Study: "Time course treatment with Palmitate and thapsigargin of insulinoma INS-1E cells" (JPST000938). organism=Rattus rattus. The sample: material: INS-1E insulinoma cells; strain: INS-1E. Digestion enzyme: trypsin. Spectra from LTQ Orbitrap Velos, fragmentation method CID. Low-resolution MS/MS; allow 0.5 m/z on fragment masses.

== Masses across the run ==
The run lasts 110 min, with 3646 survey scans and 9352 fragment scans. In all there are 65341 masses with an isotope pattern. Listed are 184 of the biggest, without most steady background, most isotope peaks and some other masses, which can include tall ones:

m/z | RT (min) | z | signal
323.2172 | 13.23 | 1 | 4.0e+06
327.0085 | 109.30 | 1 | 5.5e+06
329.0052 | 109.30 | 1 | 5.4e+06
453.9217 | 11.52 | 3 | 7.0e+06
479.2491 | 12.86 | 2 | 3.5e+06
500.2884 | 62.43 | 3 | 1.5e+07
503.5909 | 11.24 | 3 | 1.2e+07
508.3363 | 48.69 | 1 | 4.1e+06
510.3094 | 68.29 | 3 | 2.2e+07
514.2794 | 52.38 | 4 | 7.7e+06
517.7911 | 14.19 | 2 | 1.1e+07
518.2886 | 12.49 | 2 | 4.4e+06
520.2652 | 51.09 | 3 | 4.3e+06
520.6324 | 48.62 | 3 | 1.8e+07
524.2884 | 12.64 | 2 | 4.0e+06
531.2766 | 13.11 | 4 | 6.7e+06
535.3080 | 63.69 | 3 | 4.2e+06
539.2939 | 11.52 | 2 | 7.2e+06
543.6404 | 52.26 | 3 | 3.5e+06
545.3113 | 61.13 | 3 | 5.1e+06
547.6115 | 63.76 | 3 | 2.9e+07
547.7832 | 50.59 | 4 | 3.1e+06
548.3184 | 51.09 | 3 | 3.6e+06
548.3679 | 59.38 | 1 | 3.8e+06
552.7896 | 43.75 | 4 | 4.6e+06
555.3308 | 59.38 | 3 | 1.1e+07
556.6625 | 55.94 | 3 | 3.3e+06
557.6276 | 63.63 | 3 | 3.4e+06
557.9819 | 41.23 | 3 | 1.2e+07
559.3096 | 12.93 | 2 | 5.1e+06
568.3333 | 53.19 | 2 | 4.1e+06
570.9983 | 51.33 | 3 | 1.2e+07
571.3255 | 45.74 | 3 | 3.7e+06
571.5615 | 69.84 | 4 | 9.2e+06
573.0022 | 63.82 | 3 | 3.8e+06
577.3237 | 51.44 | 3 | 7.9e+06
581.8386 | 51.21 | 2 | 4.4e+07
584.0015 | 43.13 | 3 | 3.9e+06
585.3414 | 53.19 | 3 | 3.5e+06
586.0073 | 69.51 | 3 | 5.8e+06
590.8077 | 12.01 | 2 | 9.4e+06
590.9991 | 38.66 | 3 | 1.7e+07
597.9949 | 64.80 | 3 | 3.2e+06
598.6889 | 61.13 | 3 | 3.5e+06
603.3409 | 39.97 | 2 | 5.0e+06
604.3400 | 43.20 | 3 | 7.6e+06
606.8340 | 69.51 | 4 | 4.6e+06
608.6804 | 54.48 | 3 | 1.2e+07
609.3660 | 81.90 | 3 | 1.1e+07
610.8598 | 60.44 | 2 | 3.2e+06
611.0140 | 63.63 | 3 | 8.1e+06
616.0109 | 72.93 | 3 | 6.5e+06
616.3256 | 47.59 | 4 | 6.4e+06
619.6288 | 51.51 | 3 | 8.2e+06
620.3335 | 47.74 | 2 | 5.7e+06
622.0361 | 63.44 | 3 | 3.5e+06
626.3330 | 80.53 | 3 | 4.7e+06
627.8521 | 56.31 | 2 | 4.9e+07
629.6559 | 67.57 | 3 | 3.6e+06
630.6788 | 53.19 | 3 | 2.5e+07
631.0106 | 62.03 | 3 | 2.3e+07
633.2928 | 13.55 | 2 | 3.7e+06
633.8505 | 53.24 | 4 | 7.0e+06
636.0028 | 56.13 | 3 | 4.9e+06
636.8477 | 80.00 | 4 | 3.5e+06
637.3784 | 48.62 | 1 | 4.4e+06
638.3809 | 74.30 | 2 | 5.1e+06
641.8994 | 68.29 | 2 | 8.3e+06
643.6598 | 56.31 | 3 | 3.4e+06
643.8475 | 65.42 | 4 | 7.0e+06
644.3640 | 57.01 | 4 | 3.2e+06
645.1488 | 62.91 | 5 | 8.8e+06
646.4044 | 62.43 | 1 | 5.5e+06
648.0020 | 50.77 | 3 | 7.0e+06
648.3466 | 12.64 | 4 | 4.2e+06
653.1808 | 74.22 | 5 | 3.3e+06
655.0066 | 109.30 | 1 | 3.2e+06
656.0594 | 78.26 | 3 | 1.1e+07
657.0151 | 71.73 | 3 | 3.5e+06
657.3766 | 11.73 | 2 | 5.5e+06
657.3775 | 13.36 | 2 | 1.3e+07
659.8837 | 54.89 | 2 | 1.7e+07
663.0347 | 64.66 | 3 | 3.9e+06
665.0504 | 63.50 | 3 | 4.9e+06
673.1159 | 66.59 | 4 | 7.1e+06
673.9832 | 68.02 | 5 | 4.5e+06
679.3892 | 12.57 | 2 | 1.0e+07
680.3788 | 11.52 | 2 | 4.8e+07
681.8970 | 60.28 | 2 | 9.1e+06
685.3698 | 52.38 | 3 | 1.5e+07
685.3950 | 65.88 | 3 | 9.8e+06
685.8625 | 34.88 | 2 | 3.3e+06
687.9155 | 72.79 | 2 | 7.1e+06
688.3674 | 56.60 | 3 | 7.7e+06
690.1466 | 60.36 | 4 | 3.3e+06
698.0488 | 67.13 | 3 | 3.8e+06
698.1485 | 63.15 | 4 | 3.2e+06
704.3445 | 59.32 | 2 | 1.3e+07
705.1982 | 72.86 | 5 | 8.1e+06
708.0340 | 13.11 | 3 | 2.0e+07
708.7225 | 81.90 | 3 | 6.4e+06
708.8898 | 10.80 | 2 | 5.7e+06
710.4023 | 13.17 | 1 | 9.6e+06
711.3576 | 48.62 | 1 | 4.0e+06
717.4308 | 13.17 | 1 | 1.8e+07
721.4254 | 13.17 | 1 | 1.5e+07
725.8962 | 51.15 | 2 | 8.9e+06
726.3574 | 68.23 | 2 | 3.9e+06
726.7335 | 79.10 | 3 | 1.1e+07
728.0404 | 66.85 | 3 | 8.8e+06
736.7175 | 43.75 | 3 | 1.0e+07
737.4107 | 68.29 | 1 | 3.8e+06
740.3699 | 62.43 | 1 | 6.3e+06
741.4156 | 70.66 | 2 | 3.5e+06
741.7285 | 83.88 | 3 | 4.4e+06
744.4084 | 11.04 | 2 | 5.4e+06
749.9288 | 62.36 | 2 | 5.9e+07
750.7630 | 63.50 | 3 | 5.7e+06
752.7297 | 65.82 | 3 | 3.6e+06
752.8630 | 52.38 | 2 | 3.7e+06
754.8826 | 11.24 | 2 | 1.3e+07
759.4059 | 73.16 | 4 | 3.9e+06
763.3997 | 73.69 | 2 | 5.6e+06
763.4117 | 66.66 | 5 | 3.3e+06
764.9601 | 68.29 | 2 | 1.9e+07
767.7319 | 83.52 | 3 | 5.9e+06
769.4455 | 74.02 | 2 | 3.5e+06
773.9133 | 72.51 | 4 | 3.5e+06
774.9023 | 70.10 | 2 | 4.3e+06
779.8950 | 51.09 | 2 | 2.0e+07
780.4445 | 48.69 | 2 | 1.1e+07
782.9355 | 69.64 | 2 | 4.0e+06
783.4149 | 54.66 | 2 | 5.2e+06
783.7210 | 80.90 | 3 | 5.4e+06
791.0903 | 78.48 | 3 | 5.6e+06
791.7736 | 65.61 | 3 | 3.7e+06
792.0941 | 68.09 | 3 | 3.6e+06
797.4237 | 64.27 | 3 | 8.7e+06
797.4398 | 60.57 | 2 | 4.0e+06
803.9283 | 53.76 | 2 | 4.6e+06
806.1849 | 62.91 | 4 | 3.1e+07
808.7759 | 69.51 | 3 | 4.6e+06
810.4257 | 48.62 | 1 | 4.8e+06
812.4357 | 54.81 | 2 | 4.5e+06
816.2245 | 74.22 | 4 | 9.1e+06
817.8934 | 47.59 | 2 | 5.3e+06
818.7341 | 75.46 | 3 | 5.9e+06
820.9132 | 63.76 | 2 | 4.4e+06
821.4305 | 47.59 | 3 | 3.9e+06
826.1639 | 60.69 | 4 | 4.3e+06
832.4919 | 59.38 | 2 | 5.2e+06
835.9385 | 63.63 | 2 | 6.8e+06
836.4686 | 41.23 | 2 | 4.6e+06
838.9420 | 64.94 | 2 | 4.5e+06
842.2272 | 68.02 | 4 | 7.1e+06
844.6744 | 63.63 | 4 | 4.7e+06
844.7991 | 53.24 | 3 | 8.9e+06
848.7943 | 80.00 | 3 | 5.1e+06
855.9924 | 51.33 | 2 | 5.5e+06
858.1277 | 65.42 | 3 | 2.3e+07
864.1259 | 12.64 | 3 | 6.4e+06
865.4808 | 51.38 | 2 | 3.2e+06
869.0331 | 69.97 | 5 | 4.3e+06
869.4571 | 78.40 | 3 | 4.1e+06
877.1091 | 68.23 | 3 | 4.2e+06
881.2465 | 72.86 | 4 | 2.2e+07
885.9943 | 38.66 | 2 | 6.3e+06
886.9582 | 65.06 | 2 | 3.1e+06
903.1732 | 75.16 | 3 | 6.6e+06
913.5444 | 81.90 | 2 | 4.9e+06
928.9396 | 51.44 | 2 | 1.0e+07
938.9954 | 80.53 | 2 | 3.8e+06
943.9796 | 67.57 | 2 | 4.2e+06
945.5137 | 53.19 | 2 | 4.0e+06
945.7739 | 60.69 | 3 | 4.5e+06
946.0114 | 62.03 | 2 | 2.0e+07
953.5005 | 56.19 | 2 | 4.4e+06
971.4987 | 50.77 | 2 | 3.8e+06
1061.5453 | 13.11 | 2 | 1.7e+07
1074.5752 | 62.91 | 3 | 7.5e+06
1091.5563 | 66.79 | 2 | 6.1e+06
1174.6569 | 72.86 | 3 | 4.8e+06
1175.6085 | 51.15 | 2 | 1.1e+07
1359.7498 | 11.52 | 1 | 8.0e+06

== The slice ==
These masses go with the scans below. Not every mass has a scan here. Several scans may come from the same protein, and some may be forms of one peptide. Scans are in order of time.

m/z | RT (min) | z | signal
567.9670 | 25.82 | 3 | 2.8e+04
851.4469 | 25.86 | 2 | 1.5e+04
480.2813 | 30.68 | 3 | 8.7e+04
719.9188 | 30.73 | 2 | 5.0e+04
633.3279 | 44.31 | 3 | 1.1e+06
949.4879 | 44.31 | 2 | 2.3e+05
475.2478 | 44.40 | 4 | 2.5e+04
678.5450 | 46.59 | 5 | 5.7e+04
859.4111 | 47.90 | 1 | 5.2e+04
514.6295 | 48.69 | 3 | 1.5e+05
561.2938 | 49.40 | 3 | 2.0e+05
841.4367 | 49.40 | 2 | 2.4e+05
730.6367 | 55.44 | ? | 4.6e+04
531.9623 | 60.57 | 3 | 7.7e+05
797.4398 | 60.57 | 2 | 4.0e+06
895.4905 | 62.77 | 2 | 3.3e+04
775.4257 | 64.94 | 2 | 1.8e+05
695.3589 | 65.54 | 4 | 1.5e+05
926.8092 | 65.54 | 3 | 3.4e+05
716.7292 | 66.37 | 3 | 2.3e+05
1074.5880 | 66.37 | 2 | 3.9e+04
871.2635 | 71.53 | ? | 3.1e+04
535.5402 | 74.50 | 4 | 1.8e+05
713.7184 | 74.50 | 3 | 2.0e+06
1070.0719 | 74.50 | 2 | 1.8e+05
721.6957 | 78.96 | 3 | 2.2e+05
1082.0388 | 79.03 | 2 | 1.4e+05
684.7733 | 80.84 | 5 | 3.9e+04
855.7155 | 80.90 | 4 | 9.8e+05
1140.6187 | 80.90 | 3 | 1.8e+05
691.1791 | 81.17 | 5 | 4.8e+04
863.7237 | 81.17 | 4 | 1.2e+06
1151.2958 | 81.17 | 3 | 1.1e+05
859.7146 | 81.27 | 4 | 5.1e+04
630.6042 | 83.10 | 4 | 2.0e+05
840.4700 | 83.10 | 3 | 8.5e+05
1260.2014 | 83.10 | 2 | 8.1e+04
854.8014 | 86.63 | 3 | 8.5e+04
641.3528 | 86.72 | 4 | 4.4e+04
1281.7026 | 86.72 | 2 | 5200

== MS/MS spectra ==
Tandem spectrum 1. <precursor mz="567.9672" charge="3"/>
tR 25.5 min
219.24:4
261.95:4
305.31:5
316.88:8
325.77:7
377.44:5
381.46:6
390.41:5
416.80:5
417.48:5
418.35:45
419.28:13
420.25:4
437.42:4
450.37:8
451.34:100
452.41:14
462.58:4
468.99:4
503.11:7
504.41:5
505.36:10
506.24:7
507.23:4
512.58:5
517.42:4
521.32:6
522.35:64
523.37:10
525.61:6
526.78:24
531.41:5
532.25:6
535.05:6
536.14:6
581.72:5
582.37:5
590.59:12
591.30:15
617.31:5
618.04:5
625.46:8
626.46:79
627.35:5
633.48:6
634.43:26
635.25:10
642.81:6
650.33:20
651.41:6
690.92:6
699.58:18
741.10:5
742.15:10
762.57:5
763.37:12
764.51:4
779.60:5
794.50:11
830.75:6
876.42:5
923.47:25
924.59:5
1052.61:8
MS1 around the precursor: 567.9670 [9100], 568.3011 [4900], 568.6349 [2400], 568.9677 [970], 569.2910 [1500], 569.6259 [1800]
Ions assigned:
451.34  y1
522.35  y2
650.33  y3
325.77  y3 2+
779.60  y4
642.81  y8 2+
418.35  b1
505.36  b2
634.43  b3
794.50  b4
923.47  b5
1052.61  b6
526.78  b6 2+
626.46  b8 2+
504.41  y2-H2O
590.59  y7-H2O 2+ or b7 2+
419.28  b1 iso1
452.41  y1 iso1
523.37  y2 iso1
635.25  b3 iso1
651.41  y3 iso1
924.59  b5 iso1
Best match: [+304.2054]-LSEC[+57.0215]EEQAK[+304.2054]
Confidence: high, 99%
Not ruled out: nothing close
Source protein: Staphylococcal nuclease domain-containing protein 1 (Snd1, Q66X93, Rattus norvegicus)

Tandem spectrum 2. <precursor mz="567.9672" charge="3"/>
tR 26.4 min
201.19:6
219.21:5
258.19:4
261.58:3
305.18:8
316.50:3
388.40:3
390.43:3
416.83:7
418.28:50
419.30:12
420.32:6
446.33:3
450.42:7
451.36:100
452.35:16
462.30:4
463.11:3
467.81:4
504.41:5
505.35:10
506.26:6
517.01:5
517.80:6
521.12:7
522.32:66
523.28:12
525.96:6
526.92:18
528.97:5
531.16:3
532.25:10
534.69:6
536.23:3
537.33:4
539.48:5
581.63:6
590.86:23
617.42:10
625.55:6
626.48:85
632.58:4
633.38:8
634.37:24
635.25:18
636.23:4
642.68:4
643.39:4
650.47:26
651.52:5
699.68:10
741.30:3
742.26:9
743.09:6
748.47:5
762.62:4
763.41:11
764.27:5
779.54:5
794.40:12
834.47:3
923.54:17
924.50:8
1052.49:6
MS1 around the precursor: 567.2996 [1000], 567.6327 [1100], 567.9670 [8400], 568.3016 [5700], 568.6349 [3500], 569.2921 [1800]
The same precursor as scan 1. Shared peaks include that scan's b5, b6, b6 2+, b8 2+, y1, y2, y3 and y4.
Ions assigned:
451.36  y1
522.32  y2
650.47  y3
779.54  y4
534.69  y6 2+
418.28  b1
505.35  b2
634.37  b3
794.40  b4
923.54  b5
462.30  b5 2+
1052.49  b6
526.92  b6 2+
626.48  b8 2+
504.41  y2-H2O
633.38  y3-NH3
517.80  b6-H2O 2+
617.42  b8-H2O 2+
419.30  b1 iso1
452.35  y1 iso1
523.28  y2 iso1
651.52  y3 iso1
924.50  b5 iso1
Best match: [+304.2054]-LSEC[+57.0215]EEQAK[+304.2054]
Confidence: high, 99%
Not ruled out: nothing close
Source protein: Staphylococcal nuclease domain-containing protein 1 (Snd1, Q66X93, Rattus norvegicus)

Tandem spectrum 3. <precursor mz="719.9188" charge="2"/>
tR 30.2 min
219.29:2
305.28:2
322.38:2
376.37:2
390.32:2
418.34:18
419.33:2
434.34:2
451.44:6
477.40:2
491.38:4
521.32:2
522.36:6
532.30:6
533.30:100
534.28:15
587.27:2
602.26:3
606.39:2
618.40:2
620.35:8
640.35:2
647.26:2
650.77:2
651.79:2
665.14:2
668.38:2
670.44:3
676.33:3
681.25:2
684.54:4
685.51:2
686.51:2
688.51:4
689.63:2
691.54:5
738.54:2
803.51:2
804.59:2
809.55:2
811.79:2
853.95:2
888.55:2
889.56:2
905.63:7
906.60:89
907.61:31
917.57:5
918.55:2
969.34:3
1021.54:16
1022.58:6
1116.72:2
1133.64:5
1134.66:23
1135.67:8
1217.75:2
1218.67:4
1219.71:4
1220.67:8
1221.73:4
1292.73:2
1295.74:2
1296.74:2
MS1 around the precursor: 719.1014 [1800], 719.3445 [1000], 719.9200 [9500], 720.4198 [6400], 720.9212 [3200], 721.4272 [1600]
Ions assigned:
451.44  y1
522.36  y2
906.60  y6
1021.54  y7
418.34  b1
533.30  b2
917.57  b6
888.55  y6-H2O
390.32  a1
419.33  b1 iso1
534.28  b2 iso1
907.61  y6 iso1
918.55  b6 iso1
1022.58  y7 iso1
Best match: [+304.2054]-IDPASEAK[+304.2054]
Confidence: high, 99%
Not ruled out: nothing close
Source protein: Forkhead box protein K1 (Foxk1, D3ZU55, Rattus norvegicus)

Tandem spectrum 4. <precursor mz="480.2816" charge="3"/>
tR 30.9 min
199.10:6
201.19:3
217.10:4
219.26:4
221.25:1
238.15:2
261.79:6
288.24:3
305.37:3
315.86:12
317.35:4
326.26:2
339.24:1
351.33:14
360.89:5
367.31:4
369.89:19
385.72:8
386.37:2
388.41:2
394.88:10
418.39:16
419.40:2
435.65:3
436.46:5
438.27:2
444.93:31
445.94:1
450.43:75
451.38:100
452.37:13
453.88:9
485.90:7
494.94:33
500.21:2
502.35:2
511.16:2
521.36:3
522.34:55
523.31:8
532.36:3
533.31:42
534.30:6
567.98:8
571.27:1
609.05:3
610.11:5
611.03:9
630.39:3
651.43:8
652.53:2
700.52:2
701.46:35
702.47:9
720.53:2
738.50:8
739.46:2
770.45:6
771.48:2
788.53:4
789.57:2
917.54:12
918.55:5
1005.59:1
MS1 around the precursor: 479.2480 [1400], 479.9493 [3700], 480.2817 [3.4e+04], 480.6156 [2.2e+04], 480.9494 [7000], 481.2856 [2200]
Same neutral mass as scan 3, in a different charge state. Recurring here: that scan's b1, b2, b6, y1 and y2.
Ions assigned:
451.38  y1
522.34  y2
261.79  y2 2+
651.43  y3
738.50  y4
369.89  y4 2+
453.88  y6 2+
418.39  b1
533.31  b2
630.39  b3
315.86  b3 2+
701.46  b4
351.33  b4 2+
788.53  b5
394.88  b5 2+
917.54  b6
494.94  b7 2+
444.93  y6-H2O 2+
502.35  y7-H2O 2+
770.45  b5-H2O
450.43  b6-H2O 2+
485.90  b7-H2O 2+
419.40  b1 iso1
452.37  y1 iso1
523.31  y2 iso1
534.30  b2 iso1
652.53  y3 iso1
702.47  b4 iso1
739.46  y4 iso1
771.48  b5-H2O iso1
789.57  b5 iso1
918.55  b6 iso1
Best match: [+304.2054]-IDPASEAK[+304.2054]
Confidence: high, 99%
Not ruled out: nothing close
Source protein: Forkhead box protein K1 (Foxk1, D3ZU55, Rattus norvegicus)

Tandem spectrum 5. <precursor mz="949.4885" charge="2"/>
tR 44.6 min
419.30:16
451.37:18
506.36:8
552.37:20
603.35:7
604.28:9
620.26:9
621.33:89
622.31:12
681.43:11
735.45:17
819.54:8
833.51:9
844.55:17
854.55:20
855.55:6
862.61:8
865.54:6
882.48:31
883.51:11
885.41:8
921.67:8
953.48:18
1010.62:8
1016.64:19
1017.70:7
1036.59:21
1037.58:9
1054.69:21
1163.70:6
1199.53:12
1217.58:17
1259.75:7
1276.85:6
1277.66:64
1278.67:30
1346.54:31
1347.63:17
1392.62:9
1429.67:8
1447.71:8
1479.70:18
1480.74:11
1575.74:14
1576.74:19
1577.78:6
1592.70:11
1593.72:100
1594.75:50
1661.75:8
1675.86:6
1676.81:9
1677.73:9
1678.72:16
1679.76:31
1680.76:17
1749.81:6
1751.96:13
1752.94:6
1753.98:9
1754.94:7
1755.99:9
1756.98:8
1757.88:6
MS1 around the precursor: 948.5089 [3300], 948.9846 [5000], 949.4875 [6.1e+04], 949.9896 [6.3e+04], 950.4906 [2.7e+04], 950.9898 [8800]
Ions assigned:
451.37  y1
552.37  y2
681.43  y3
844.55  y4
1016.64  y6
1163.70  y7
1277.66  y9
1392.62  y10
1479.70  y11
419.30  b1
506.36  b2
621.33  b3
735.45  b5
882.48  b6
953.48  b7
1054.69  b8
1217.58  b9
1346.54  b10
1447.71  b11
1259.75  y9-H2O
603.35  b3-H2O
604.28  b3-NH3
865.54  b6-NH3
1036.59  b8-H2O
1199.53  b9-H2O
1429.67  b11-H2O
622.31  b3 iso1
883.51  b6 iso1
1017.70  y6 iso1
1037.58  b8-H2O iso1
1278.67  y9 iso1
1347.63  b10 iso1
1480.74  y11 iso1
Best match: [+304.2054]-NSDGGFATYETK[+304.2054]
Confidence: high, 99%
Not ruled out: nothing close
Source protein: Lanosterol synthase (Lss, P48450, Rattus norvegicus)

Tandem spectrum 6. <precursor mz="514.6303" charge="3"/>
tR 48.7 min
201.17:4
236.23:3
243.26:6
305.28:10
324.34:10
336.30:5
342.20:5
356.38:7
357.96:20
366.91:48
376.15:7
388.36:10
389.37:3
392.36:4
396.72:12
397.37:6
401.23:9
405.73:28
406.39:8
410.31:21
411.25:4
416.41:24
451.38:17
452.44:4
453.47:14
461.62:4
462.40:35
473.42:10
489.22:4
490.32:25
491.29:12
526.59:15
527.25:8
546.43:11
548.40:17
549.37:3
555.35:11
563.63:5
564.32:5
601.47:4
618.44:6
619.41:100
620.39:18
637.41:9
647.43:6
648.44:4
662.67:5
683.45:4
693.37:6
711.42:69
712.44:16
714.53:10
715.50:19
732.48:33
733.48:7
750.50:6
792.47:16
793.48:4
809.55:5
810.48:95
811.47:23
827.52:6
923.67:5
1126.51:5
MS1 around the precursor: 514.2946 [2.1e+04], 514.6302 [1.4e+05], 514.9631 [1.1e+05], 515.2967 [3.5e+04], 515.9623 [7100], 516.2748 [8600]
Ions assigned: no ion series assigned
Best match: unknown

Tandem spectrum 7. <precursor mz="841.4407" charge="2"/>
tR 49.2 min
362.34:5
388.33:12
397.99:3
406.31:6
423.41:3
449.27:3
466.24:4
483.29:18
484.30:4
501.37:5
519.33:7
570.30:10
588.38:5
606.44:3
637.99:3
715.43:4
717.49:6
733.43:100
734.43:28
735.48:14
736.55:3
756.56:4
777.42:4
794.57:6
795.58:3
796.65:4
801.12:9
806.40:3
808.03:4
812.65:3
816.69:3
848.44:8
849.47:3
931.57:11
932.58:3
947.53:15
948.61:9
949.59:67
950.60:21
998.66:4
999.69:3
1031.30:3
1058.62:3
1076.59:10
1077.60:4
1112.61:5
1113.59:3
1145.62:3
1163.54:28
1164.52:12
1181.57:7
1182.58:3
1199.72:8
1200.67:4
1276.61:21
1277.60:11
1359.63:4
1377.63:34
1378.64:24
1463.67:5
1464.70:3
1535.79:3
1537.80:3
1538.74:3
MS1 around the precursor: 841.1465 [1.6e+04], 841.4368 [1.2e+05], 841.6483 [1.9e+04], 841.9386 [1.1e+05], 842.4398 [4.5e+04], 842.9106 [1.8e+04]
Ions assigned:
483.29  y5
570.30  y6
733.43  y7
848.44  y8
947.53  y9
1076.59  y10
1163.54  y11
1276.61  y12
406.31  b1
519.33  b2
606.44  b3
735.48  b4
949.59  b6
1112.61  b7
1199.72  b8
466.24  y5-NH3
715.43  y7-H2O
1058.62  y10-H2O
1145.62  y11-H2O
501.37  b2-H2O
588.38  b3-H2O
717.49  b4-H2O
931.57  b6-H2O
1181.57  b8-H2O
484.30  y5 iso1
734.43  y7 iso1
736.55  b4 iso1
849.47  y8 iso1
932.58  b6-H2O iso1
948.61  y9 iso1
950.60  b6 iso1
1077.60  y10 iso1
1113.59  b7 iso1
1164.52  y11 iso1
1182.58  b8-H2O iso1
1200.67  b8 iso1
1277.60  y12 iso1
Best match: [+304.2054]-TLSEVDYSPGPGR
Confidence: high, 99%
Not ruled out: nothing close
Source protein: Phosphatidylinositol 3,4,5-trisphosphate 5-phosphatase 2 (Inppl1, Q9WVR3, Rattus norvegicus)

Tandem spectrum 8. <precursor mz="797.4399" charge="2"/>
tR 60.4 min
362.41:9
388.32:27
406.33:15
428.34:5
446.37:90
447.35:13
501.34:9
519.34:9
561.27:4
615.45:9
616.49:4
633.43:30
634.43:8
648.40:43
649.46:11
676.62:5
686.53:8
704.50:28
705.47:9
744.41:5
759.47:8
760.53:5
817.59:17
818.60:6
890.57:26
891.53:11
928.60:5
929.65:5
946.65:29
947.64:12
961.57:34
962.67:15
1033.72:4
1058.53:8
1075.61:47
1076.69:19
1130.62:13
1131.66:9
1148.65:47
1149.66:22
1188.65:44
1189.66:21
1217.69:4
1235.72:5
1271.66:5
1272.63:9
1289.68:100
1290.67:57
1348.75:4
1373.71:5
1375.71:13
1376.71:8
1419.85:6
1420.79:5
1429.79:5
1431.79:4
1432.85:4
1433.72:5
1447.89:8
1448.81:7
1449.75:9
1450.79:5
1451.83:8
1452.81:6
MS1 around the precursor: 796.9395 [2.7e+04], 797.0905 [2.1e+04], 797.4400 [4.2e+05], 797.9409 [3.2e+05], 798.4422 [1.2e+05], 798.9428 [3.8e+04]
Ions assigned:
446.37  y4
561.27  y5
648.40  y6
890.57  y8
961.57  y9
1075.61  y10
1188.65  y11
406.33  b1
519.34  b2
633.43  b3
704.50  b4
817.59  b5
946.65  b6
1033.72  b7
1148.65  b8
1235.72  b9
1348.75  b10
1419.85  b11
428.34  y4-H2O
759.47  y7-H2O
1058.53  y10-NH3
501.34  b2-H2O
615.45  b3-H2O
686.53  b4-H2O
928.60  b6-H2O
929.65  b6-NH3
1130.62  b8-H2O
1217.69  b9-H2O
676.62  a4
447.35  y4 iso1
634.43  b3 iso1
649.46  y6 iso1
705.47  b4 iso1
760.53  y7-H2O iso1
818.60  b5 iso1
891.53  y8 iso1
947.64  b6 iso1
962.67  y9 iso1
1076.69  y10 iso1
1149.66  b8 iso1
1189.66  y11 iso1
1420.79  b11 iso1
Best match: [+304.2054]-TLNALESDSLAR
Confidence: high, 99%
Not ruled out: nothing close
Source protein: AP2-associated protein kinase 1 (Aak1, A0A8I6A6D5, Rattus norvegicus)

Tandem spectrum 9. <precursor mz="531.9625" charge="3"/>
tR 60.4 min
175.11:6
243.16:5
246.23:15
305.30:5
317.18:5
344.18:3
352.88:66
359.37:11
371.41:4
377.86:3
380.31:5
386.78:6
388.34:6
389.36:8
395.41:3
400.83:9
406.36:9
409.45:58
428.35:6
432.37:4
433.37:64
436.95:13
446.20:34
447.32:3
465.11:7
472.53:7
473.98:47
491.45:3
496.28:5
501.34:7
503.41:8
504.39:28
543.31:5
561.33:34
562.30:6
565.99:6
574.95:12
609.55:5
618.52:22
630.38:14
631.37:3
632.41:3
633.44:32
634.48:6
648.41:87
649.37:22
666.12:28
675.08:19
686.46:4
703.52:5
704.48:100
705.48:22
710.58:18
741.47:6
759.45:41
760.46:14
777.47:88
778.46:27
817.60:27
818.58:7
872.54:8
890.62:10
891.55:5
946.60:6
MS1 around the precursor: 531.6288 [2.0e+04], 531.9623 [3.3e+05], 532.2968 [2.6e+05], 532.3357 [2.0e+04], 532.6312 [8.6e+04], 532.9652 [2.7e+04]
Same neutral mass as scan 8, in a different charge state and at about the same time. Shared peaks include that scan's b1, b3, b4, b5, b6, y5, y6 and y8.
Ions assigned:
175.11  y1
246.23  y2
359.37  y3
561.33  y5
648.41  y6
777.47  y7
389.36  y7 2+
890.62  y8
406.36  b1
633.44  b3
704.48  b4
352.88  b4 2+
817.60  b5
409.45  b5 2+
946.60  b6
473.98  b6 2+
574.95  b8 2+
618.52  b9 2+
675.08  b10 2+
710.58  b11 2+
428.35  y4-H2O
543.31  y5-H2O
630.38  y6-H2O
872.54  y8-H2O
436.95  y8-H2O 2+
501.34  b2-H2O
686.46  b4-H2O
666.12  b10-H2O 2+
491.45  a2
446.20  y4 or y8 2+
562.30  y5 iso1
634.48  b3 iso1
649.37  y6 iso1
705.48  b4 iso1
778.46  y7 iso1
818.58  b5 iso1
891.55  y8 iso1
Best match: [+304.2054]-TLNALESDSLAR
Confidence: high, 99%
Not ruled out: nothing close
Source protein: AP2-associated protein kinase 1 (Aak1, A0A8I6A6D5, Rattus norvegicus)

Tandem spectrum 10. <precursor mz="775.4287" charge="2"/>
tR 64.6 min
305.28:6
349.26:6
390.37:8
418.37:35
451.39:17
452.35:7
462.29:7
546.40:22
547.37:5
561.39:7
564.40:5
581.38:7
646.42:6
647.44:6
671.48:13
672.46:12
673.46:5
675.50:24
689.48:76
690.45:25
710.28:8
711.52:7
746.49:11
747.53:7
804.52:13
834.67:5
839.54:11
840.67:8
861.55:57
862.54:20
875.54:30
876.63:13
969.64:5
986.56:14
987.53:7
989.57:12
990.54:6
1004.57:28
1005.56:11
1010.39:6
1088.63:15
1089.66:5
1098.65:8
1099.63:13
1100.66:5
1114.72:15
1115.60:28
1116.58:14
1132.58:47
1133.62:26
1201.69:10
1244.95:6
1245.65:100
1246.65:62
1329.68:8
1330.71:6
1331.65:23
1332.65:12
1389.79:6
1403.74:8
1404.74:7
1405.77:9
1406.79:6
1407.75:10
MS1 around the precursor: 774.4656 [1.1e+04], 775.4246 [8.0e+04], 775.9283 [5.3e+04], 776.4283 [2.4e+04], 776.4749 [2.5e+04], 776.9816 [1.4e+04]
Ions assigned:
349.26  y3
462.29  y4
561.39  y5
689.48  y6
804.52  y7
875.54  y8
1004.57  y9
1132.58  y10
418.37  b1
546.40  b2
675.50  b3
746.49  b4
861.55  b5
989.57  b6
1088.63  b7
1201.69  b8
671.48  y6-H2O
986.56  y9-H2O
1115.60  y10-NH3
390.37  a1
547.37  b2 iso1
690.45  y6 iso1
862.54  b5 iso1
876.63  y8 iso1
990.54  b6 iso1
1005.56  y9 iso1
1089.66  b7 iso1
1116.58  y10-NH3 iso1
1133.62  y10 iso1
Best match: [+304.2054]-LQEADQVLSSR
Confidence: high, 99%
Not ruled out: nothing close
Source protein: Golgin subfamily A member 5 (Golga5, Q3ZU82, Rattus norvegicus)

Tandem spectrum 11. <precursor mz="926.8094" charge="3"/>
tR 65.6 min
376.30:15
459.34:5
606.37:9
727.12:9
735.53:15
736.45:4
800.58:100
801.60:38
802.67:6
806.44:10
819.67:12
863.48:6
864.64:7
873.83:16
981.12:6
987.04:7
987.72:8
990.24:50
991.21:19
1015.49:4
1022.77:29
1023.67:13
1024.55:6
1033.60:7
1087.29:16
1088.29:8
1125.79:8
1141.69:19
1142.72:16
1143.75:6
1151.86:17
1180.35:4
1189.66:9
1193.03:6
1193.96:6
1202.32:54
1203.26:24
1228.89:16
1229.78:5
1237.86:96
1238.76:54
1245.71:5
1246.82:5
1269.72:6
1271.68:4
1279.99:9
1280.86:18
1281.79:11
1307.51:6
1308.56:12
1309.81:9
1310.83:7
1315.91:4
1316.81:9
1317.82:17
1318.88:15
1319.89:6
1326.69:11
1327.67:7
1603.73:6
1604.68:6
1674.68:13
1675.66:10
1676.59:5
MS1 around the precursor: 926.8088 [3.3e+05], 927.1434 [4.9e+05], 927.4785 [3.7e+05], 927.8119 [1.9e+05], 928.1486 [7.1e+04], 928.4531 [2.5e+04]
Ions assigned:
800.58  y7
1141.69  y10
1269.72  y12
1326.69  y13
864.64  y17 2+
987.04  y20 2+
1022.77  y21 2+
1087.29  y22 2+
1151.86  y23 2+
1202.32  y24 2+
376.30  b1
606.37  b3
735.53  b4
806.44  b5
863.48  b6
727.12  b12 2+
819.67  b15 2+
990.24  b18 2+
1125.79  b21 2+
1189.66  b22 2+
459.34  b2-H2O
981.12  b18-H2O 2+
736.45  b4 iso1
801.60  y7 iso1
1142.72  y10 iso1
1327.67  y13 iso1
Best match: [+304.2054]-ATEEAGTSSTGRGGAPEDSLAQLLR
Confidence: high, 99%
Not ruled out: nothing close
Source protein: RAS p21 protein activator 4 (Rasa4, D3ZQH9, Rattus norvegicus)

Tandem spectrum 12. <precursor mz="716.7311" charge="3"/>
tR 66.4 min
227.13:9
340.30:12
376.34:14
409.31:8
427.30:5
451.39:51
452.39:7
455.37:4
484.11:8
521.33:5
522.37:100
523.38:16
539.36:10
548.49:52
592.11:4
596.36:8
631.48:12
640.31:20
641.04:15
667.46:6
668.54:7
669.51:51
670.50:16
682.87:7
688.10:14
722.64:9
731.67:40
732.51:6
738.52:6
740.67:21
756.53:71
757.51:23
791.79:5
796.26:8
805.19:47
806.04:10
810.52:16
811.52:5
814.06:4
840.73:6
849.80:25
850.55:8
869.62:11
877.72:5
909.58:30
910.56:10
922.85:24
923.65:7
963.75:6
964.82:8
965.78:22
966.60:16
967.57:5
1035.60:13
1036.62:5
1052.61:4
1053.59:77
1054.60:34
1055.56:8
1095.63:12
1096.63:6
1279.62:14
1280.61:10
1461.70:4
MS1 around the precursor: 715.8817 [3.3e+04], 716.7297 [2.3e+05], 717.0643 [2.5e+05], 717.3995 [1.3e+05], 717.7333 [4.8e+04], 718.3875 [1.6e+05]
Ions assigned:
451.39  y1
522.37  y2
669.51  y3
756.53  y4
869.62  y5
1095.63  y7
548.49  y7 2+
592.11  y8 2+
376.34  b1
539.36  b2
596.36  b3
810.52  b5
909.58  b6
455.37  b6 2+
484.11  b7 2+
1053.59  b8
1279.62  b10
640.31  b10 2+
740.67  b12 2+
814.06  b13 2+
849.80  b14 2+
738.52  y4-H2O
521.33  b2-H2O
1035.60  b8-H2O
631.48  b10-H2O 2+
688.10  b11-H2O 2+
731.67  b12-H2O 2+
840.73  b14-H2O 2+
667.46  a4
805.19  b13-H2O 2+ or y13 2+
452.39  y1 iso1
523.38  y2 iso1
670.50  y3 iso1
757.51  y4 iso1
811.52  b5 iso1
910.56  b6 iso1
1036.62  b8-H2O iso1
1054.60  b8 iso1
1096.63  y7 iso1
1280.61  b10 iso1
Best match: [+304.2054]-AYGVDVGSPEISFAK[+304.2054]
Confidence: high, 99%
Not ruled out: nothing close
Source protein: FRY like transcription coactivator (Fryl, D3ZQY4, Rattus norvegicus)

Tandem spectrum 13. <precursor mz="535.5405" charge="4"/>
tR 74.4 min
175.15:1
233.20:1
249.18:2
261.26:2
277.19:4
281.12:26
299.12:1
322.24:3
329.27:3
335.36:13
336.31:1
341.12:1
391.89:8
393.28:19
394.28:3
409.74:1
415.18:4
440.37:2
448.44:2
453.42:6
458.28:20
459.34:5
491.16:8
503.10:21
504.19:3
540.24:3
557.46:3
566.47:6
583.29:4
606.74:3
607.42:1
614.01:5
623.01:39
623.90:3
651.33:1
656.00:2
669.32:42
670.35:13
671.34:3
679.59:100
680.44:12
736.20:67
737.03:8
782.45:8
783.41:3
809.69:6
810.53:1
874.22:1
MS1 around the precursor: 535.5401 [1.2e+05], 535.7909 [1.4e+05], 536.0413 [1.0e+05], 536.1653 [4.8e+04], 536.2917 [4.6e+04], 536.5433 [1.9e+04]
Ions assigned:
322.24  y2
393.28  y3
669.32  y5
335.36  y5 2+
782.45  y6
391.89  y6 2+
448.44  y7 2+
458.28  b5 2+
566.47  b7 2+
623.01  b8 2+
679.59  b9 2+
736.20  b10 2+
809.69  b11 2+
557.46  b7-H2O 2+
614.01  b8-H2O 2+
394.28  y3 iso1
670.35  y5 iso1
783.41  y6 iso1
Best match: [+304.2054]-DRPIEESLLLFEAM[+15.9949]R
Confidence: high, 99%
Not ruled out: nothing close
Source protein: Glutamine--tRNA ligase (Qars1, Q66H61, Rattus norvegicus)

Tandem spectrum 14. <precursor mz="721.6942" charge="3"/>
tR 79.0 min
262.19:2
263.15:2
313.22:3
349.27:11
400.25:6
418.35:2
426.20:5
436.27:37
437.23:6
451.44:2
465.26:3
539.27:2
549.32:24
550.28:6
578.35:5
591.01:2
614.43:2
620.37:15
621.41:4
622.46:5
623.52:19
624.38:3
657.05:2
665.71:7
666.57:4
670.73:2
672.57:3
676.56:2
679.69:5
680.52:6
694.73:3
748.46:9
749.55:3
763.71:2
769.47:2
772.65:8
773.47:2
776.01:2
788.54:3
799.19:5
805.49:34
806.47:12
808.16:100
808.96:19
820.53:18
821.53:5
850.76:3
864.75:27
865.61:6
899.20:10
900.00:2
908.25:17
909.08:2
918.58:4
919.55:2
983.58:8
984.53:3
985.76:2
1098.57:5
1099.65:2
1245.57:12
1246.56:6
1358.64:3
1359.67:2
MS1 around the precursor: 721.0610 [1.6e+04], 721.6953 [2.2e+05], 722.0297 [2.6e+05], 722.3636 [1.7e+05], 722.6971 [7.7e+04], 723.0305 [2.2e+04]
Ions assigned:
262.19  y2
349.27  y3
436.27  y4
549.32  y5
620.37  y6
748.46  y7
805.49  y8
918.58  y9
591.01  y11 2+
672.57  y12 2+
465.26  b1
578.35  b2
820.53  b4
983.58  b5
1098.57  b6
1245.57  b7
623.52  b7 2+
1358.64  b8
772.65  b10 2+
808.16  b11 2+
864.75  b12 2+
908.25  b13 2+
418.35  y4-H2O
899.20  b13-H2O 2+
550.28  y5 iso1
621.41  y6 iso1
749.55  y7 iso1
806.47  y8 iso1
821.53  b4 iso1
919.55  y9 iso1
984.53  b5 iso1
1099.65  b6 iso1
1246.56  b7 iso1
1359.67  b8 iso1
Best match: [+304.2054]-C[+57.0215]LEIYDM[+15.9949]IGQAISSSR
Confidence: high, 99%
Not ruled out: nothing close
Source protein: E3 ubiquitin-protein ligase UBR4 (Ubr4, Q2TL32, Rattus norvegicus)

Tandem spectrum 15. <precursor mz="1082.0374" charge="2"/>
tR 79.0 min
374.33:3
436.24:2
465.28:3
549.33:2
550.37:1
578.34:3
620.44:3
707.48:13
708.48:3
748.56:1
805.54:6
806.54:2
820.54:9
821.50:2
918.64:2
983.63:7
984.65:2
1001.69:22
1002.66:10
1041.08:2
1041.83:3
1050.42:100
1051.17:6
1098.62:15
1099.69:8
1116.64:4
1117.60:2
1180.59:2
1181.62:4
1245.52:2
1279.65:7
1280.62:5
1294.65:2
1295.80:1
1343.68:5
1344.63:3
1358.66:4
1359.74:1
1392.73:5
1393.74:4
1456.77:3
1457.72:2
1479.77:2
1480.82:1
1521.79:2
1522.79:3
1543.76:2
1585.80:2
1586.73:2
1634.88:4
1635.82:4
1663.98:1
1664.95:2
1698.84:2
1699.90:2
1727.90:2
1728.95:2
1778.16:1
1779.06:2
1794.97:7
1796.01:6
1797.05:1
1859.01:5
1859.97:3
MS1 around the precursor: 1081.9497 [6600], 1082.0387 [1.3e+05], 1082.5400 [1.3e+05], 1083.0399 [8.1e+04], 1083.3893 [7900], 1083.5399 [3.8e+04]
Same neutral mass as scan 14, at another charge and at about the same time. Recurring here: scan 14's b6, b7, b8, y4, y5, y6, y7 and y8.
Ions assigned:
436.24  y4
549.33  y5
620.44  y6
748.56  y7
805.54  y8
1180.59  y11
1343.68  y12
1456.77  y13
1585.80  y14
465.28  b1
578.34  b2
707.48  b3
820.54  b4
983.63  b5
1098.62  b6
1245.52  b7
1358.66  b8
1543.76  b10
1727.90  b12
1699.90  a12
708.48  b3 iso1
806.54  y8 iso1
821.50  b4 iso1
984.65  b5 iso1
1099.69  b6 iso1
1344.63  y12 iso1
1359.74  b8 iso1
1457.72  y13 iso1
1586.73  y14 iso1
1728.95  b12 iso1
Best match: [+304.2054]-C[+57.0215]LEIYDM[+15.9949]IGQAISSSR
Confidence: high, 99%
Not ruled out: nothing close
Source protein: E3 ubiquitin-protein ligase UBR4 (Ubr4, Q2TL32, Rattus norvegicus)

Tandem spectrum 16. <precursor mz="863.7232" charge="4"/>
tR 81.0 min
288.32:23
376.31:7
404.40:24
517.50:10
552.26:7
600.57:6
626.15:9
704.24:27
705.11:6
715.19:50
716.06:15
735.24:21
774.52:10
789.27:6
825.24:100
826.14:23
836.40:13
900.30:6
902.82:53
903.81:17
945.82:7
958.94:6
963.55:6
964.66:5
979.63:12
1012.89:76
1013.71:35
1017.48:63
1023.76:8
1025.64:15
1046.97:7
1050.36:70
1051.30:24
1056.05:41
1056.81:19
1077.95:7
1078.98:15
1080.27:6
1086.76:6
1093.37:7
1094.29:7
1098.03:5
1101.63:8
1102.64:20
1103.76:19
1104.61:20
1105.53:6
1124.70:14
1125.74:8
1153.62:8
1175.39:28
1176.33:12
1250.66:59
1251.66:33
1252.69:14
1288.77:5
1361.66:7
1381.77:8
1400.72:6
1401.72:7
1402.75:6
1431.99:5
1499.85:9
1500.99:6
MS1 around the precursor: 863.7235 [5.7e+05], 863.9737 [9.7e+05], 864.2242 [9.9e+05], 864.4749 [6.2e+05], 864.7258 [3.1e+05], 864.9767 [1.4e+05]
Ions assigned:
288.32  y2
1153.62  y10
1250.66  y11
626.15  y11 2+
704.24  y12 2+
825.24  y14 2+
1175.39  y20 2+
979.63  y25 3+
404.40  b1
517.50  b2
715.19  b10 2+
902.82  b13 2+
1023.76  b15 2+
1101.63  b16 2+
1056.05  b25 3+
600.57  b3-H2O
1086.76  b7-NH3
1288.77  b20-H2O 2+
376.31  a1
1012.89  y17 2+ or b24 3+
1251.66  y11 iso1
Best match: [+304.2054]-VLTLSERPLDFLDLERPPPTPQSEEIR
Confidence: high, 99%
Not ruled out: nothing close
Source protein: Mitochondrial fission factor (Mff, Q4KM98, Rattus norvegicus)

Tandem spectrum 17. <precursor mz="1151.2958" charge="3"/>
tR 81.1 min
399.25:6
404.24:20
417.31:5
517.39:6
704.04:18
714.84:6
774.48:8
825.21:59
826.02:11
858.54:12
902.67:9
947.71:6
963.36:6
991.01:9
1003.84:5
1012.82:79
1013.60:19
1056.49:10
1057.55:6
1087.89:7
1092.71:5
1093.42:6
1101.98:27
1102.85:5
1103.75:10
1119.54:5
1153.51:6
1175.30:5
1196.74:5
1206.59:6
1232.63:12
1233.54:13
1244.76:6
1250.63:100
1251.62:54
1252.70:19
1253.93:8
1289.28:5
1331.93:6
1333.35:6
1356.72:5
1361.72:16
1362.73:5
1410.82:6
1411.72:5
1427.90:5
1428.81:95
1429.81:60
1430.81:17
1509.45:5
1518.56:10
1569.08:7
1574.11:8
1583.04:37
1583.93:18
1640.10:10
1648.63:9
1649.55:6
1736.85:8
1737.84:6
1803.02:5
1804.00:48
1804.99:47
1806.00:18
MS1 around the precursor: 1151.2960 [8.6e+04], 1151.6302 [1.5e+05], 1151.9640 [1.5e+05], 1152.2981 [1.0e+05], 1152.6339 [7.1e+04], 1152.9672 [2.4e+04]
The same neutral mass as scan 16, at another charge and at about the same time. The peaks in common include that scan's b10 2+, b13 2+, b16 2+, y10, y11, y12 2+, y14 2+ and y20 2+.
Ions assigned:
417.31  y3
858.54  y7
1056.49  y9
1153.51  y10
1250.63  y11
704.04  y12 2+
825.21  y14 2+
1175.30  y20 2+
404.24  b1
517.39  b2
947.71  b6
1103.75  b7
1428.81  b10
714.84  b10 2+
1804.00  b13
902.67  b13 2+
1101.98  b16 2+
1518.56  b24 2+
1583.04  b25 2+
399.25  y3-H2O
1232.63  y11-H2O
1233.54  y11-NH3
1092.71  b16-H2O 2+
1509.45  b24-H2O 2+
1012.82  y17 2+ or b24 3+
1057.55  y9 iso1
1251.62  y11 iso1
1429.81  b10 iso1
1804.99  b13 iso1
Best match: [+304.2054]-VLTLSERPLDFLDLERPPPTPQSEEIR
Confidence: high, 99%
Not ruled out: nothing close
Source protein: Mitochondrial fission factor (Mff, Q4KM98, Rattus norvegicus)

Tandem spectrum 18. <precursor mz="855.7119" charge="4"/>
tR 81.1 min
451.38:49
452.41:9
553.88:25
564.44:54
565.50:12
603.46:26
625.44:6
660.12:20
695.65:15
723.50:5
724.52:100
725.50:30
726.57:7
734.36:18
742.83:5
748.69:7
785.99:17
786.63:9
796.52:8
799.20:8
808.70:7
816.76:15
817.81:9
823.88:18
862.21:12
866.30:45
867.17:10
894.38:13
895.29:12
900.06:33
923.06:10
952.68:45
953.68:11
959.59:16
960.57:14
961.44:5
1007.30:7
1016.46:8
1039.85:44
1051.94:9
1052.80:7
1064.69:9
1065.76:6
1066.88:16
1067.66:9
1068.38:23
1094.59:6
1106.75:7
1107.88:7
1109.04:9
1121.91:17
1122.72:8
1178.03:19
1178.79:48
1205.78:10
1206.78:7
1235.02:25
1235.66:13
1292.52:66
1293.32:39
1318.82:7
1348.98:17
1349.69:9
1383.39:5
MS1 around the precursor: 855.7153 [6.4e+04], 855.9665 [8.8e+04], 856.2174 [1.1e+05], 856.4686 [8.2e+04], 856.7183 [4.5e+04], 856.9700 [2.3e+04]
Ions assigned:
451.38  y1
564.44  y2
724.52  y3
952.68  y5
1178.79  y7
1016.46  y15 2+
1051.94  y16 2+
734.36  b4
959.59  b6
1106.75  b7
1205.78  b8
1318.82  b9
660.12  b9 2+
816.76  b12 2+
866.30  b13 2+
1121.91  b18 2+
1178.03  b19 2+
1235.02  b20 2+
1292.52  b21 2+
1348.98  b22 2+
1007.30  y15-H2O 2+
452.41  y1 iso1
565.50  y2 iso1
725.50  y3 iso1
953.68  y5 iso1
1206.78  b8 iso1
Best match: [+304.2054]-LNSDPQFVLAQNVGTTHDLLDIC[+57.0215]LK[+304.2054]
Confidence: high, 99%
Not ruled out: nothing close
Source protein: Bleomycin hydrolase (Blmh, P70645, Rattus norvegicus)

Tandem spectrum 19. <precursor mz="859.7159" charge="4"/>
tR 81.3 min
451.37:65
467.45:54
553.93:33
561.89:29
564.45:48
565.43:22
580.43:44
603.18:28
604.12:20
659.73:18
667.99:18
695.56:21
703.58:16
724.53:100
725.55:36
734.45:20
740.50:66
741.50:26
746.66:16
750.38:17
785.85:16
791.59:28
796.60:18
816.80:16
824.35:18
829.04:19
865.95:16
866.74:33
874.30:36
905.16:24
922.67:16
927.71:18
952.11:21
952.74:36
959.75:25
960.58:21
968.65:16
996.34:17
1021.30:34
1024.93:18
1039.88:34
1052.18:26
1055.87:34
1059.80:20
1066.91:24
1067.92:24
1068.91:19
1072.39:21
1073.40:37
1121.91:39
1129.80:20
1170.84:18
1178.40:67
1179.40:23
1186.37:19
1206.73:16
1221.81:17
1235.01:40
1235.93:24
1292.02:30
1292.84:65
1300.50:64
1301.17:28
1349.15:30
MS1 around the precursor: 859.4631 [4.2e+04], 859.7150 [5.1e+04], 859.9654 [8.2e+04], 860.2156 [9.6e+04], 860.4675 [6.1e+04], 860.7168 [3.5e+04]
Ions assigned:
451.37  y1
564.45  y2
724.53  y3
952.11  y14 2+
734.45  b4
1221.81  b8
824.35  b12 2+
874.30  b13 2+
1072.39  b17 2+
1129.80  b18 2+
1186.37  b19 2+
1300.50  b21 2+
565.43  y2 iso1
725.55  y3 iso1
Best match: [+304.2054]-LNSDP[+15.9949]QFVLAQNVGTTHDLLDIC[+57.0215]LK[+304.2054]
Confidence: low, 45%
Not ruled out: [+304.2054]-LNSDPQFVLAQNVGTTH[+15.9949]DLLDIC[+57.0215]LK[+304.2054] [very low, 10%]; another sequence or form [low, 45%]
Same sequence; the site is what is uncertain.
Source protein: Bleomycin hydrolase (Blmh, P70645, Rattus norvegicus), if the peptide is right

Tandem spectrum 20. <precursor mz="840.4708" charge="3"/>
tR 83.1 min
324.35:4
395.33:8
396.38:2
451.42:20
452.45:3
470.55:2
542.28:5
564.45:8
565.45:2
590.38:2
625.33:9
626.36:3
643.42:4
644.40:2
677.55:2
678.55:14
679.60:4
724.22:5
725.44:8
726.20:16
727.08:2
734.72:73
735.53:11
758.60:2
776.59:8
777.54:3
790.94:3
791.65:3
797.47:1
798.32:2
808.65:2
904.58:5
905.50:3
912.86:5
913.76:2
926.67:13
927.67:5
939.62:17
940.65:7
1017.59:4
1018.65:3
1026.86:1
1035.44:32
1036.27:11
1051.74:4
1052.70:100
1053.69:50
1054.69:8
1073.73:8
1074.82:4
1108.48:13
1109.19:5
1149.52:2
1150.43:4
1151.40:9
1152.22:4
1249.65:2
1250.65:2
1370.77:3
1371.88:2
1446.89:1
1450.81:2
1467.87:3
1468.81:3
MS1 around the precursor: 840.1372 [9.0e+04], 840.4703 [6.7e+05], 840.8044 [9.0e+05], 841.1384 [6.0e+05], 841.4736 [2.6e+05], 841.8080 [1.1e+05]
Ions assigned:
451.42  y1
564.45  y2
678.55  y3
926.67  y5
1073.73  y6
1370.77  y9
1467.87  y10
734.72  y10 2+
1051.74  y16 2+
776.59  b5
939.62  b6
1052.70  b7
1446.89  b11
724.22  b11 2+
1035.44  b16 2+
725.44  y10-H2O 2+
758.60  b5-H2O
452.45  y1 iso1
565.45  y2 iso1
777.54  b5 iso1
927.67  y5 iso1
940.65  b6 iso1
1053.69  b7 iso1
1074.82  y6 iso1
1371.88  y9 iso1
Best match: [+304.2054]-LGDSVYLPPEAFTFNIK[+304.2054]
Confidence: high, 99%
Not ruled out: nothing close
Source protein: DNA (cytosine-5)-methyltransferase 1 (Dnmt1, Q9Z330, Rattus norvegicus)

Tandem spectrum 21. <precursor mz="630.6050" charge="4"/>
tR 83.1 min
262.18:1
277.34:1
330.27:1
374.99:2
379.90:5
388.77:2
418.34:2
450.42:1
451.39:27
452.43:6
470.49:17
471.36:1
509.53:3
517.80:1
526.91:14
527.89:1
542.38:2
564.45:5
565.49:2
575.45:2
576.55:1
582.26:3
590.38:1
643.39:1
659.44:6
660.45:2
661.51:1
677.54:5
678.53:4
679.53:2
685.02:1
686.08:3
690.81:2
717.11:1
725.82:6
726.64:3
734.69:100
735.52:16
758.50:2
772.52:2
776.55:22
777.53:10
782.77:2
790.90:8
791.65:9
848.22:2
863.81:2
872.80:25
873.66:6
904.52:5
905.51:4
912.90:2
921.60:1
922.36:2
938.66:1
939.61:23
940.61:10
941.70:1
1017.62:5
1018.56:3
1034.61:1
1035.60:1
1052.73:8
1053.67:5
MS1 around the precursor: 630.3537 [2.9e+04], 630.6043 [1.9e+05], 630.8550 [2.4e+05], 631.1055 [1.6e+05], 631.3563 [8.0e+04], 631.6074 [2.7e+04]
Same neutral mass as scan 20, in a different charge state and at about the same time. Shared peaks include scan 20's b5, b6, b7, y1, y2 and y10 2+.
Ions assigned:
451.39  y1
564.45  y2
686.08  y9 2+
734.69  y10 2+
872.80  y12 2+
418.34  b1
677.54  b4
776.55  b5
939.61  b6
470.49  b6 2+
1052.73  b7
526.91  b7 2+
848.22  b13 2+
659.44  b4-H2O
758.50  b5-H2O
452.43  y1 iso1
565.49  y2 iso1
660.45  b4-H2O iso1
777.53  b5 iso1
940.61  b6 iso1
1053.67  b7 iso1
Best match: [+304.2054]-LGDSVYLPPEAFTFNIK[+304.2054]
Confidence: high, 99%
Not ruled out: nothing close
Source protein: DNA (cytosine-5)-methyltransferase 1 (Dnmt1, Q9Z330, Rattus norvegicus)

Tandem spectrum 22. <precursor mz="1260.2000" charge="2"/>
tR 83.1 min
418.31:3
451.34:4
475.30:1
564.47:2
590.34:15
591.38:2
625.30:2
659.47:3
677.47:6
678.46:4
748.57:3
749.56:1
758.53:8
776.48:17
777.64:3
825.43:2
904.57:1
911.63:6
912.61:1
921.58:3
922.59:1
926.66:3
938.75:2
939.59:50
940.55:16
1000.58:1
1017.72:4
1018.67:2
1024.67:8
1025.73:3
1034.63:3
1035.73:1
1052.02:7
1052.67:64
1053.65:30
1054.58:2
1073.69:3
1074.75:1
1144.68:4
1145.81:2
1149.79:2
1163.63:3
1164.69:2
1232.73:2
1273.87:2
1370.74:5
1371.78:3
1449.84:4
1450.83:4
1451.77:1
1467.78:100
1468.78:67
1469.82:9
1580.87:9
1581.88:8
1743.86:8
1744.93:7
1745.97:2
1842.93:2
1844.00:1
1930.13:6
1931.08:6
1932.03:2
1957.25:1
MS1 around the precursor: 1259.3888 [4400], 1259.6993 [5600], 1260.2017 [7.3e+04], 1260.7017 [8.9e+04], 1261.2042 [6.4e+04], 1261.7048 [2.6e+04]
The same neutral mass as scan 20, at another charge and at about the same time. Shared peaks include scan 20's b7, y1, y2, y3, y5, y6, y9 and y10.
Ions assigned:
451.34  y1
564.47  y2
678.46  y3
926.66  y5
1073.69  y6
1144.68  y7
1370.74  y9
1467.78  y10
1580.87  y11
1743.86  y12
1930.13  y14
418.31  b1
475.30  b2
590.34  b3
677.47  b4
776.48  b5
939.59  b6
1052.67  b7
1449.84  y10-H2O
1450.83  y10-NH3
659.47  b4-H2O
758.53  b5-H2O
921.58  b6-H2O
1034.63  b7-H2O
748.57  a5
911.63  a6
1024.67  a7
591.38  b3 iso1
777.64  b5 iso1
922.59  b6-H2O iso1
940.55  b6 iso1
1035.73  b7-H2O iso1
1053.65  b7 iso1
1074.75  y6 iso1
1145.81  y7 iso1
1371.78  y9 iso1
1451.77  y10-NH3 iso1
1468.78  y10 iso1
1581.88  y11 iso1
1744.93  y12 iso1
1931.08  y14 iso1
Best match: [+304.2054]-LGDSVYLPPEAFTFNIK[+304.2054]
Confidence: high, 99%
Not ruled out: nothing close
Source protein: DNA (cytosine-5)-methyltransferase 1 (Dnmt1, Q9Z330, Rattus norvegicus)

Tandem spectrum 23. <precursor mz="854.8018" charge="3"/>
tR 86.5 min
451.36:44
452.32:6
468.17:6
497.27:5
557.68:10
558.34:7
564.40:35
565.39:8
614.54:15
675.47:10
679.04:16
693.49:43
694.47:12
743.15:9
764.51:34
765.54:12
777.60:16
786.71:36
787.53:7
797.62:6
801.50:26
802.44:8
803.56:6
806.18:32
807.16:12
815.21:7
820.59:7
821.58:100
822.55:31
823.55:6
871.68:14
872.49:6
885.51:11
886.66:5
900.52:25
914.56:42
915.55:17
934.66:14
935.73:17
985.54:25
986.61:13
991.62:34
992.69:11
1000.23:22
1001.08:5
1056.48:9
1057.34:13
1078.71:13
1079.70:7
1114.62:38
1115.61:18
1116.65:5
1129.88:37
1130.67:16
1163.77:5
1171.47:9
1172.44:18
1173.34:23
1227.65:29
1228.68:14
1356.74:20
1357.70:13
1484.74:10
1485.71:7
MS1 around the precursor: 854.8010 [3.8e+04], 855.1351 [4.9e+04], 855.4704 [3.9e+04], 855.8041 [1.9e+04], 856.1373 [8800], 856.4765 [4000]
Ions assigned:
451.36  y1
564.40  y2
693.49  y3
764.51  y4
821.58  y5
934.66  y6
991.62  y7
1078.71  y8
801.50  b4
914.56  b5
985.54  b6
1114.62  b7
1227.65  b8
614.54  b8 2+
1356.74  b9
679.04  b9 2+
1484.74  b10
743.15  b10 2+
786.71  b11 2+
815.21  b12 2+
871.68  b13 2+
935.73  b15 2+
1000.23  b16 2+
1056.48  b17 2+
675.47  y3-H2O
777.60  b11-H2O 2+
806.18  b12-H2O 2+
452.32  y1 iso1
565.39  y2 iso1
694.47  y3 iso1
765.54  y4 iso1
802.44  b4 iso1
822.55  y5 iso1
915.55  b5 iso1
986.61  b6 iso1
992.69  y7 iso1
1079.70  y8 iso1
1115.61  b7 iso1
1228.68  b8 iso1
1357.70  b9 iso1
1485.71  b10 iso1
Best match: [+304.2054]-YM[+15.9949]SVIAELEQSGLGAELK[+304.2054]
Confidence: high, 99%
Not ruled out: nothing close
Source protein: ATP synthase mitochondrial F1 complex assembly factor 1 (Predicted), isoform CRA_a (Atpaf1, A6JZ48, Rattus norvegicus)

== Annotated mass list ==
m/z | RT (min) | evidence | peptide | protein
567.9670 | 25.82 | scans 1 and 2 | [+304.2054]-LSEC[+57.0215]EEQAK[+304.2054] | Snd1
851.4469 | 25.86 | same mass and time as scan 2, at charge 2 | [+304.2054]-LSEC[+57.0215]EEQAK[+304.2054] | Snd1
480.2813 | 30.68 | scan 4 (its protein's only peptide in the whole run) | [+304.2054]-IDPASEAK[+304.2054] | Foxk1 (rests on one peptide)
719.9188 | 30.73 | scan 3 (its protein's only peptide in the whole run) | [+304.2054]-IDPASEAK[+304.2054] | Foxk1 (rests on one peptide)
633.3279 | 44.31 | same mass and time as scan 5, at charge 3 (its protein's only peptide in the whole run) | [+304.2054]-NSDGGFATYETK[+304.2054] | Lss (rests on one peptide)
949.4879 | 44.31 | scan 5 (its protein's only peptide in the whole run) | [+304.2054]-NSDGGFATYETK[+304.2054] | Lss (rests on one peptide)
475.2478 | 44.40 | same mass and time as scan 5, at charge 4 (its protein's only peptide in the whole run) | [+304.2054]-NSDGGFATYETK[+304.2054] | Lss (rests on one peptide)
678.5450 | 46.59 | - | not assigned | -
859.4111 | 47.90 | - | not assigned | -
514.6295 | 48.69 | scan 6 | not assigned | -
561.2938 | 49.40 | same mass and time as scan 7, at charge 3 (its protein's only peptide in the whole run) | [+304.2054]-TLSEVDYSPGPGR | Inppl1 (rests on one peptide)
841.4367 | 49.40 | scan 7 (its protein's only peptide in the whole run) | [+304.2054]-TLSEVDYSPGPGR | Inppl1 (rests on one peptide)
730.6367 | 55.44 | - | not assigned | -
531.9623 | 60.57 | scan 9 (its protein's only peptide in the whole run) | [+304.2054]-TLNALESDSLAR | Aak1 (rests on one peptide)
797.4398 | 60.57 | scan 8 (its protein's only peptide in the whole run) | [+304.2054]-TLNALESDSLAR | Aak1 (rests on one peptide)
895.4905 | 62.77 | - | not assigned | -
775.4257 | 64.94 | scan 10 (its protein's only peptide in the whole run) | [+304.2054]-LQEADQVLSSR | Golga5 (rests on one peptide)
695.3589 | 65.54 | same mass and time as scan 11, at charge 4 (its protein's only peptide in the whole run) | [+304.2054]-ATEEAGTSSTGRGGAPEDSLAQLLR | Rasa4 (rests on one peptide)
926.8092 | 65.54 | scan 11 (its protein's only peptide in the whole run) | [+304.2054]-ATEEAGTSSTGRGGAPEDSLAQLLR | Rasa4 (rests on one peptide)
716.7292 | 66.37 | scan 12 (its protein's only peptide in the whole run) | [+304.2054]-AYGVDVGSPEISFAK[+304.2054] | Fryl (rests on one peptide)
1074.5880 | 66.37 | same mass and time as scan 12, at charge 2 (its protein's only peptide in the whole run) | [+304.2054]-AYGVDVGSPEISFAK[+304.2054] | Fryl (rests on one peptide)
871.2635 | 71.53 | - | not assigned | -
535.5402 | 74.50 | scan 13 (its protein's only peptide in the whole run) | [+304.2054]-DRPIEESLLLFEAM[+15.9949]R | Qars1 (rests on one peptide)
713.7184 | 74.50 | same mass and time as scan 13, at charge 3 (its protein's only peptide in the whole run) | [+304.2054]-DRPIEESLLLFEAM[+15.9949]R | Qars1 (rests on one peptide)
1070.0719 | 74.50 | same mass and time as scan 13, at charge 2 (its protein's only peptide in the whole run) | [+304.2054]-DRPIEESLLLFEAM[+15.9949]R | Qars1 (rests on one peptide)
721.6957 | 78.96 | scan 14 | [+304.2054]-C[+57.0215]LEIYDM[+15.9949]IGQAISSSR | Ubr4
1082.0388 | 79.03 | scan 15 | [+304.2054]-C[+57.0215]LEIYDM[+15.9949]IGQAISSSR | Ubr4
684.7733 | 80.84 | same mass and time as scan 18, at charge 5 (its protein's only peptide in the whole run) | [+304.2054]-LNSDPQFVLAQNVGTTHDLLDIC[+57.0215]LK[+304.2054] | Blmh (rests on one peptide)
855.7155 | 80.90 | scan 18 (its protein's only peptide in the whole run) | [+304.2054]-LNSDPQFVLAQNVGTTHDLLDIC[+57.0215]LK[+304.2054] | Blmh (rests on one peptide)
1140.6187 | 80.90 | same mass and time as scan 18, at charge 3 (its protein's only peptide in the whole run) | [+304.2054]-LNSDPQFVLAQNVGTTHDLLDIC[+57.0215]LK[+304.2054] | Blmh (rests on one peptide)
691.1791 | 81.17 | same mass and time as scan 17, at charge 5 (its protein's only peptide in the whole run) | [+304.2054]-VLTLSERPLDFLDLERPPPTPQSEEIR | Mff (rests on one peptide)
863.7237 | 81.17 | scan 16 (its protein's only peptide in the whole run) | [+304.2054]-VLTLSERPLDFLDLERPPPTPQSEEIR | Mff (rests on one peptide)
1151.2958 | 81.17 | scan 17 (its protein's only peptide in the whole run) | [+304.2054]-VLTLSERPLDFLDLERPPPTPQSEEIR | Mff (rests on one peptide)
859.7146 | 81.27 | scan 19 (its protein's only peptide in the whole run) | [+304.2054]-LNSDP[+15.9949]QFVLAQNVGTTHDLLDIC[+57.0215]LK[+304.2054] (only a guess) | Blmh, if the peptide is right (rests on one peptide)
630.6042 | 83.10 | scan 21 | [+304.2054]-LGDSVYLPPEAFTFNIK[+304.2054] | Dnmt1
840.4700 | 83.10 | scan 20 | [+304.2054]-LGDSVYLPPEAFTFNIK[+304.2054] | Dnmt1
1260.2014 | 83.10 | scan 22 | [+304.2054]-LGDSVYLPPEAFTFNIK[+304.2054] | Dnmt1
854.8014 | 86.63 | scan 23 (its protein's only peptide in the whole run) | [+304.2054]-YM[+15.9949]SVIAELEQSGLGAELK[+304.2054] | Atpaf1 (rests on one peptide)
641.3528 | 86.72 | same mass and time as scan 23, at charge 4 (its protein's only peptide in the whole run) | [+304.2054]-YM[+15.9949]SVIAELEQSGLGAELK[+304.2054] | Atpaf1 (rests on one peptide)
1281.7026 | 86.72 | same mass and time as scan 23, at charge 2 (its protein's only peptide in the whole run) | [+304.2054]-YM[+15.9949]SVIAELEQSGLGAELK[+304.2054] | Atpaf1 (rests on one peptide)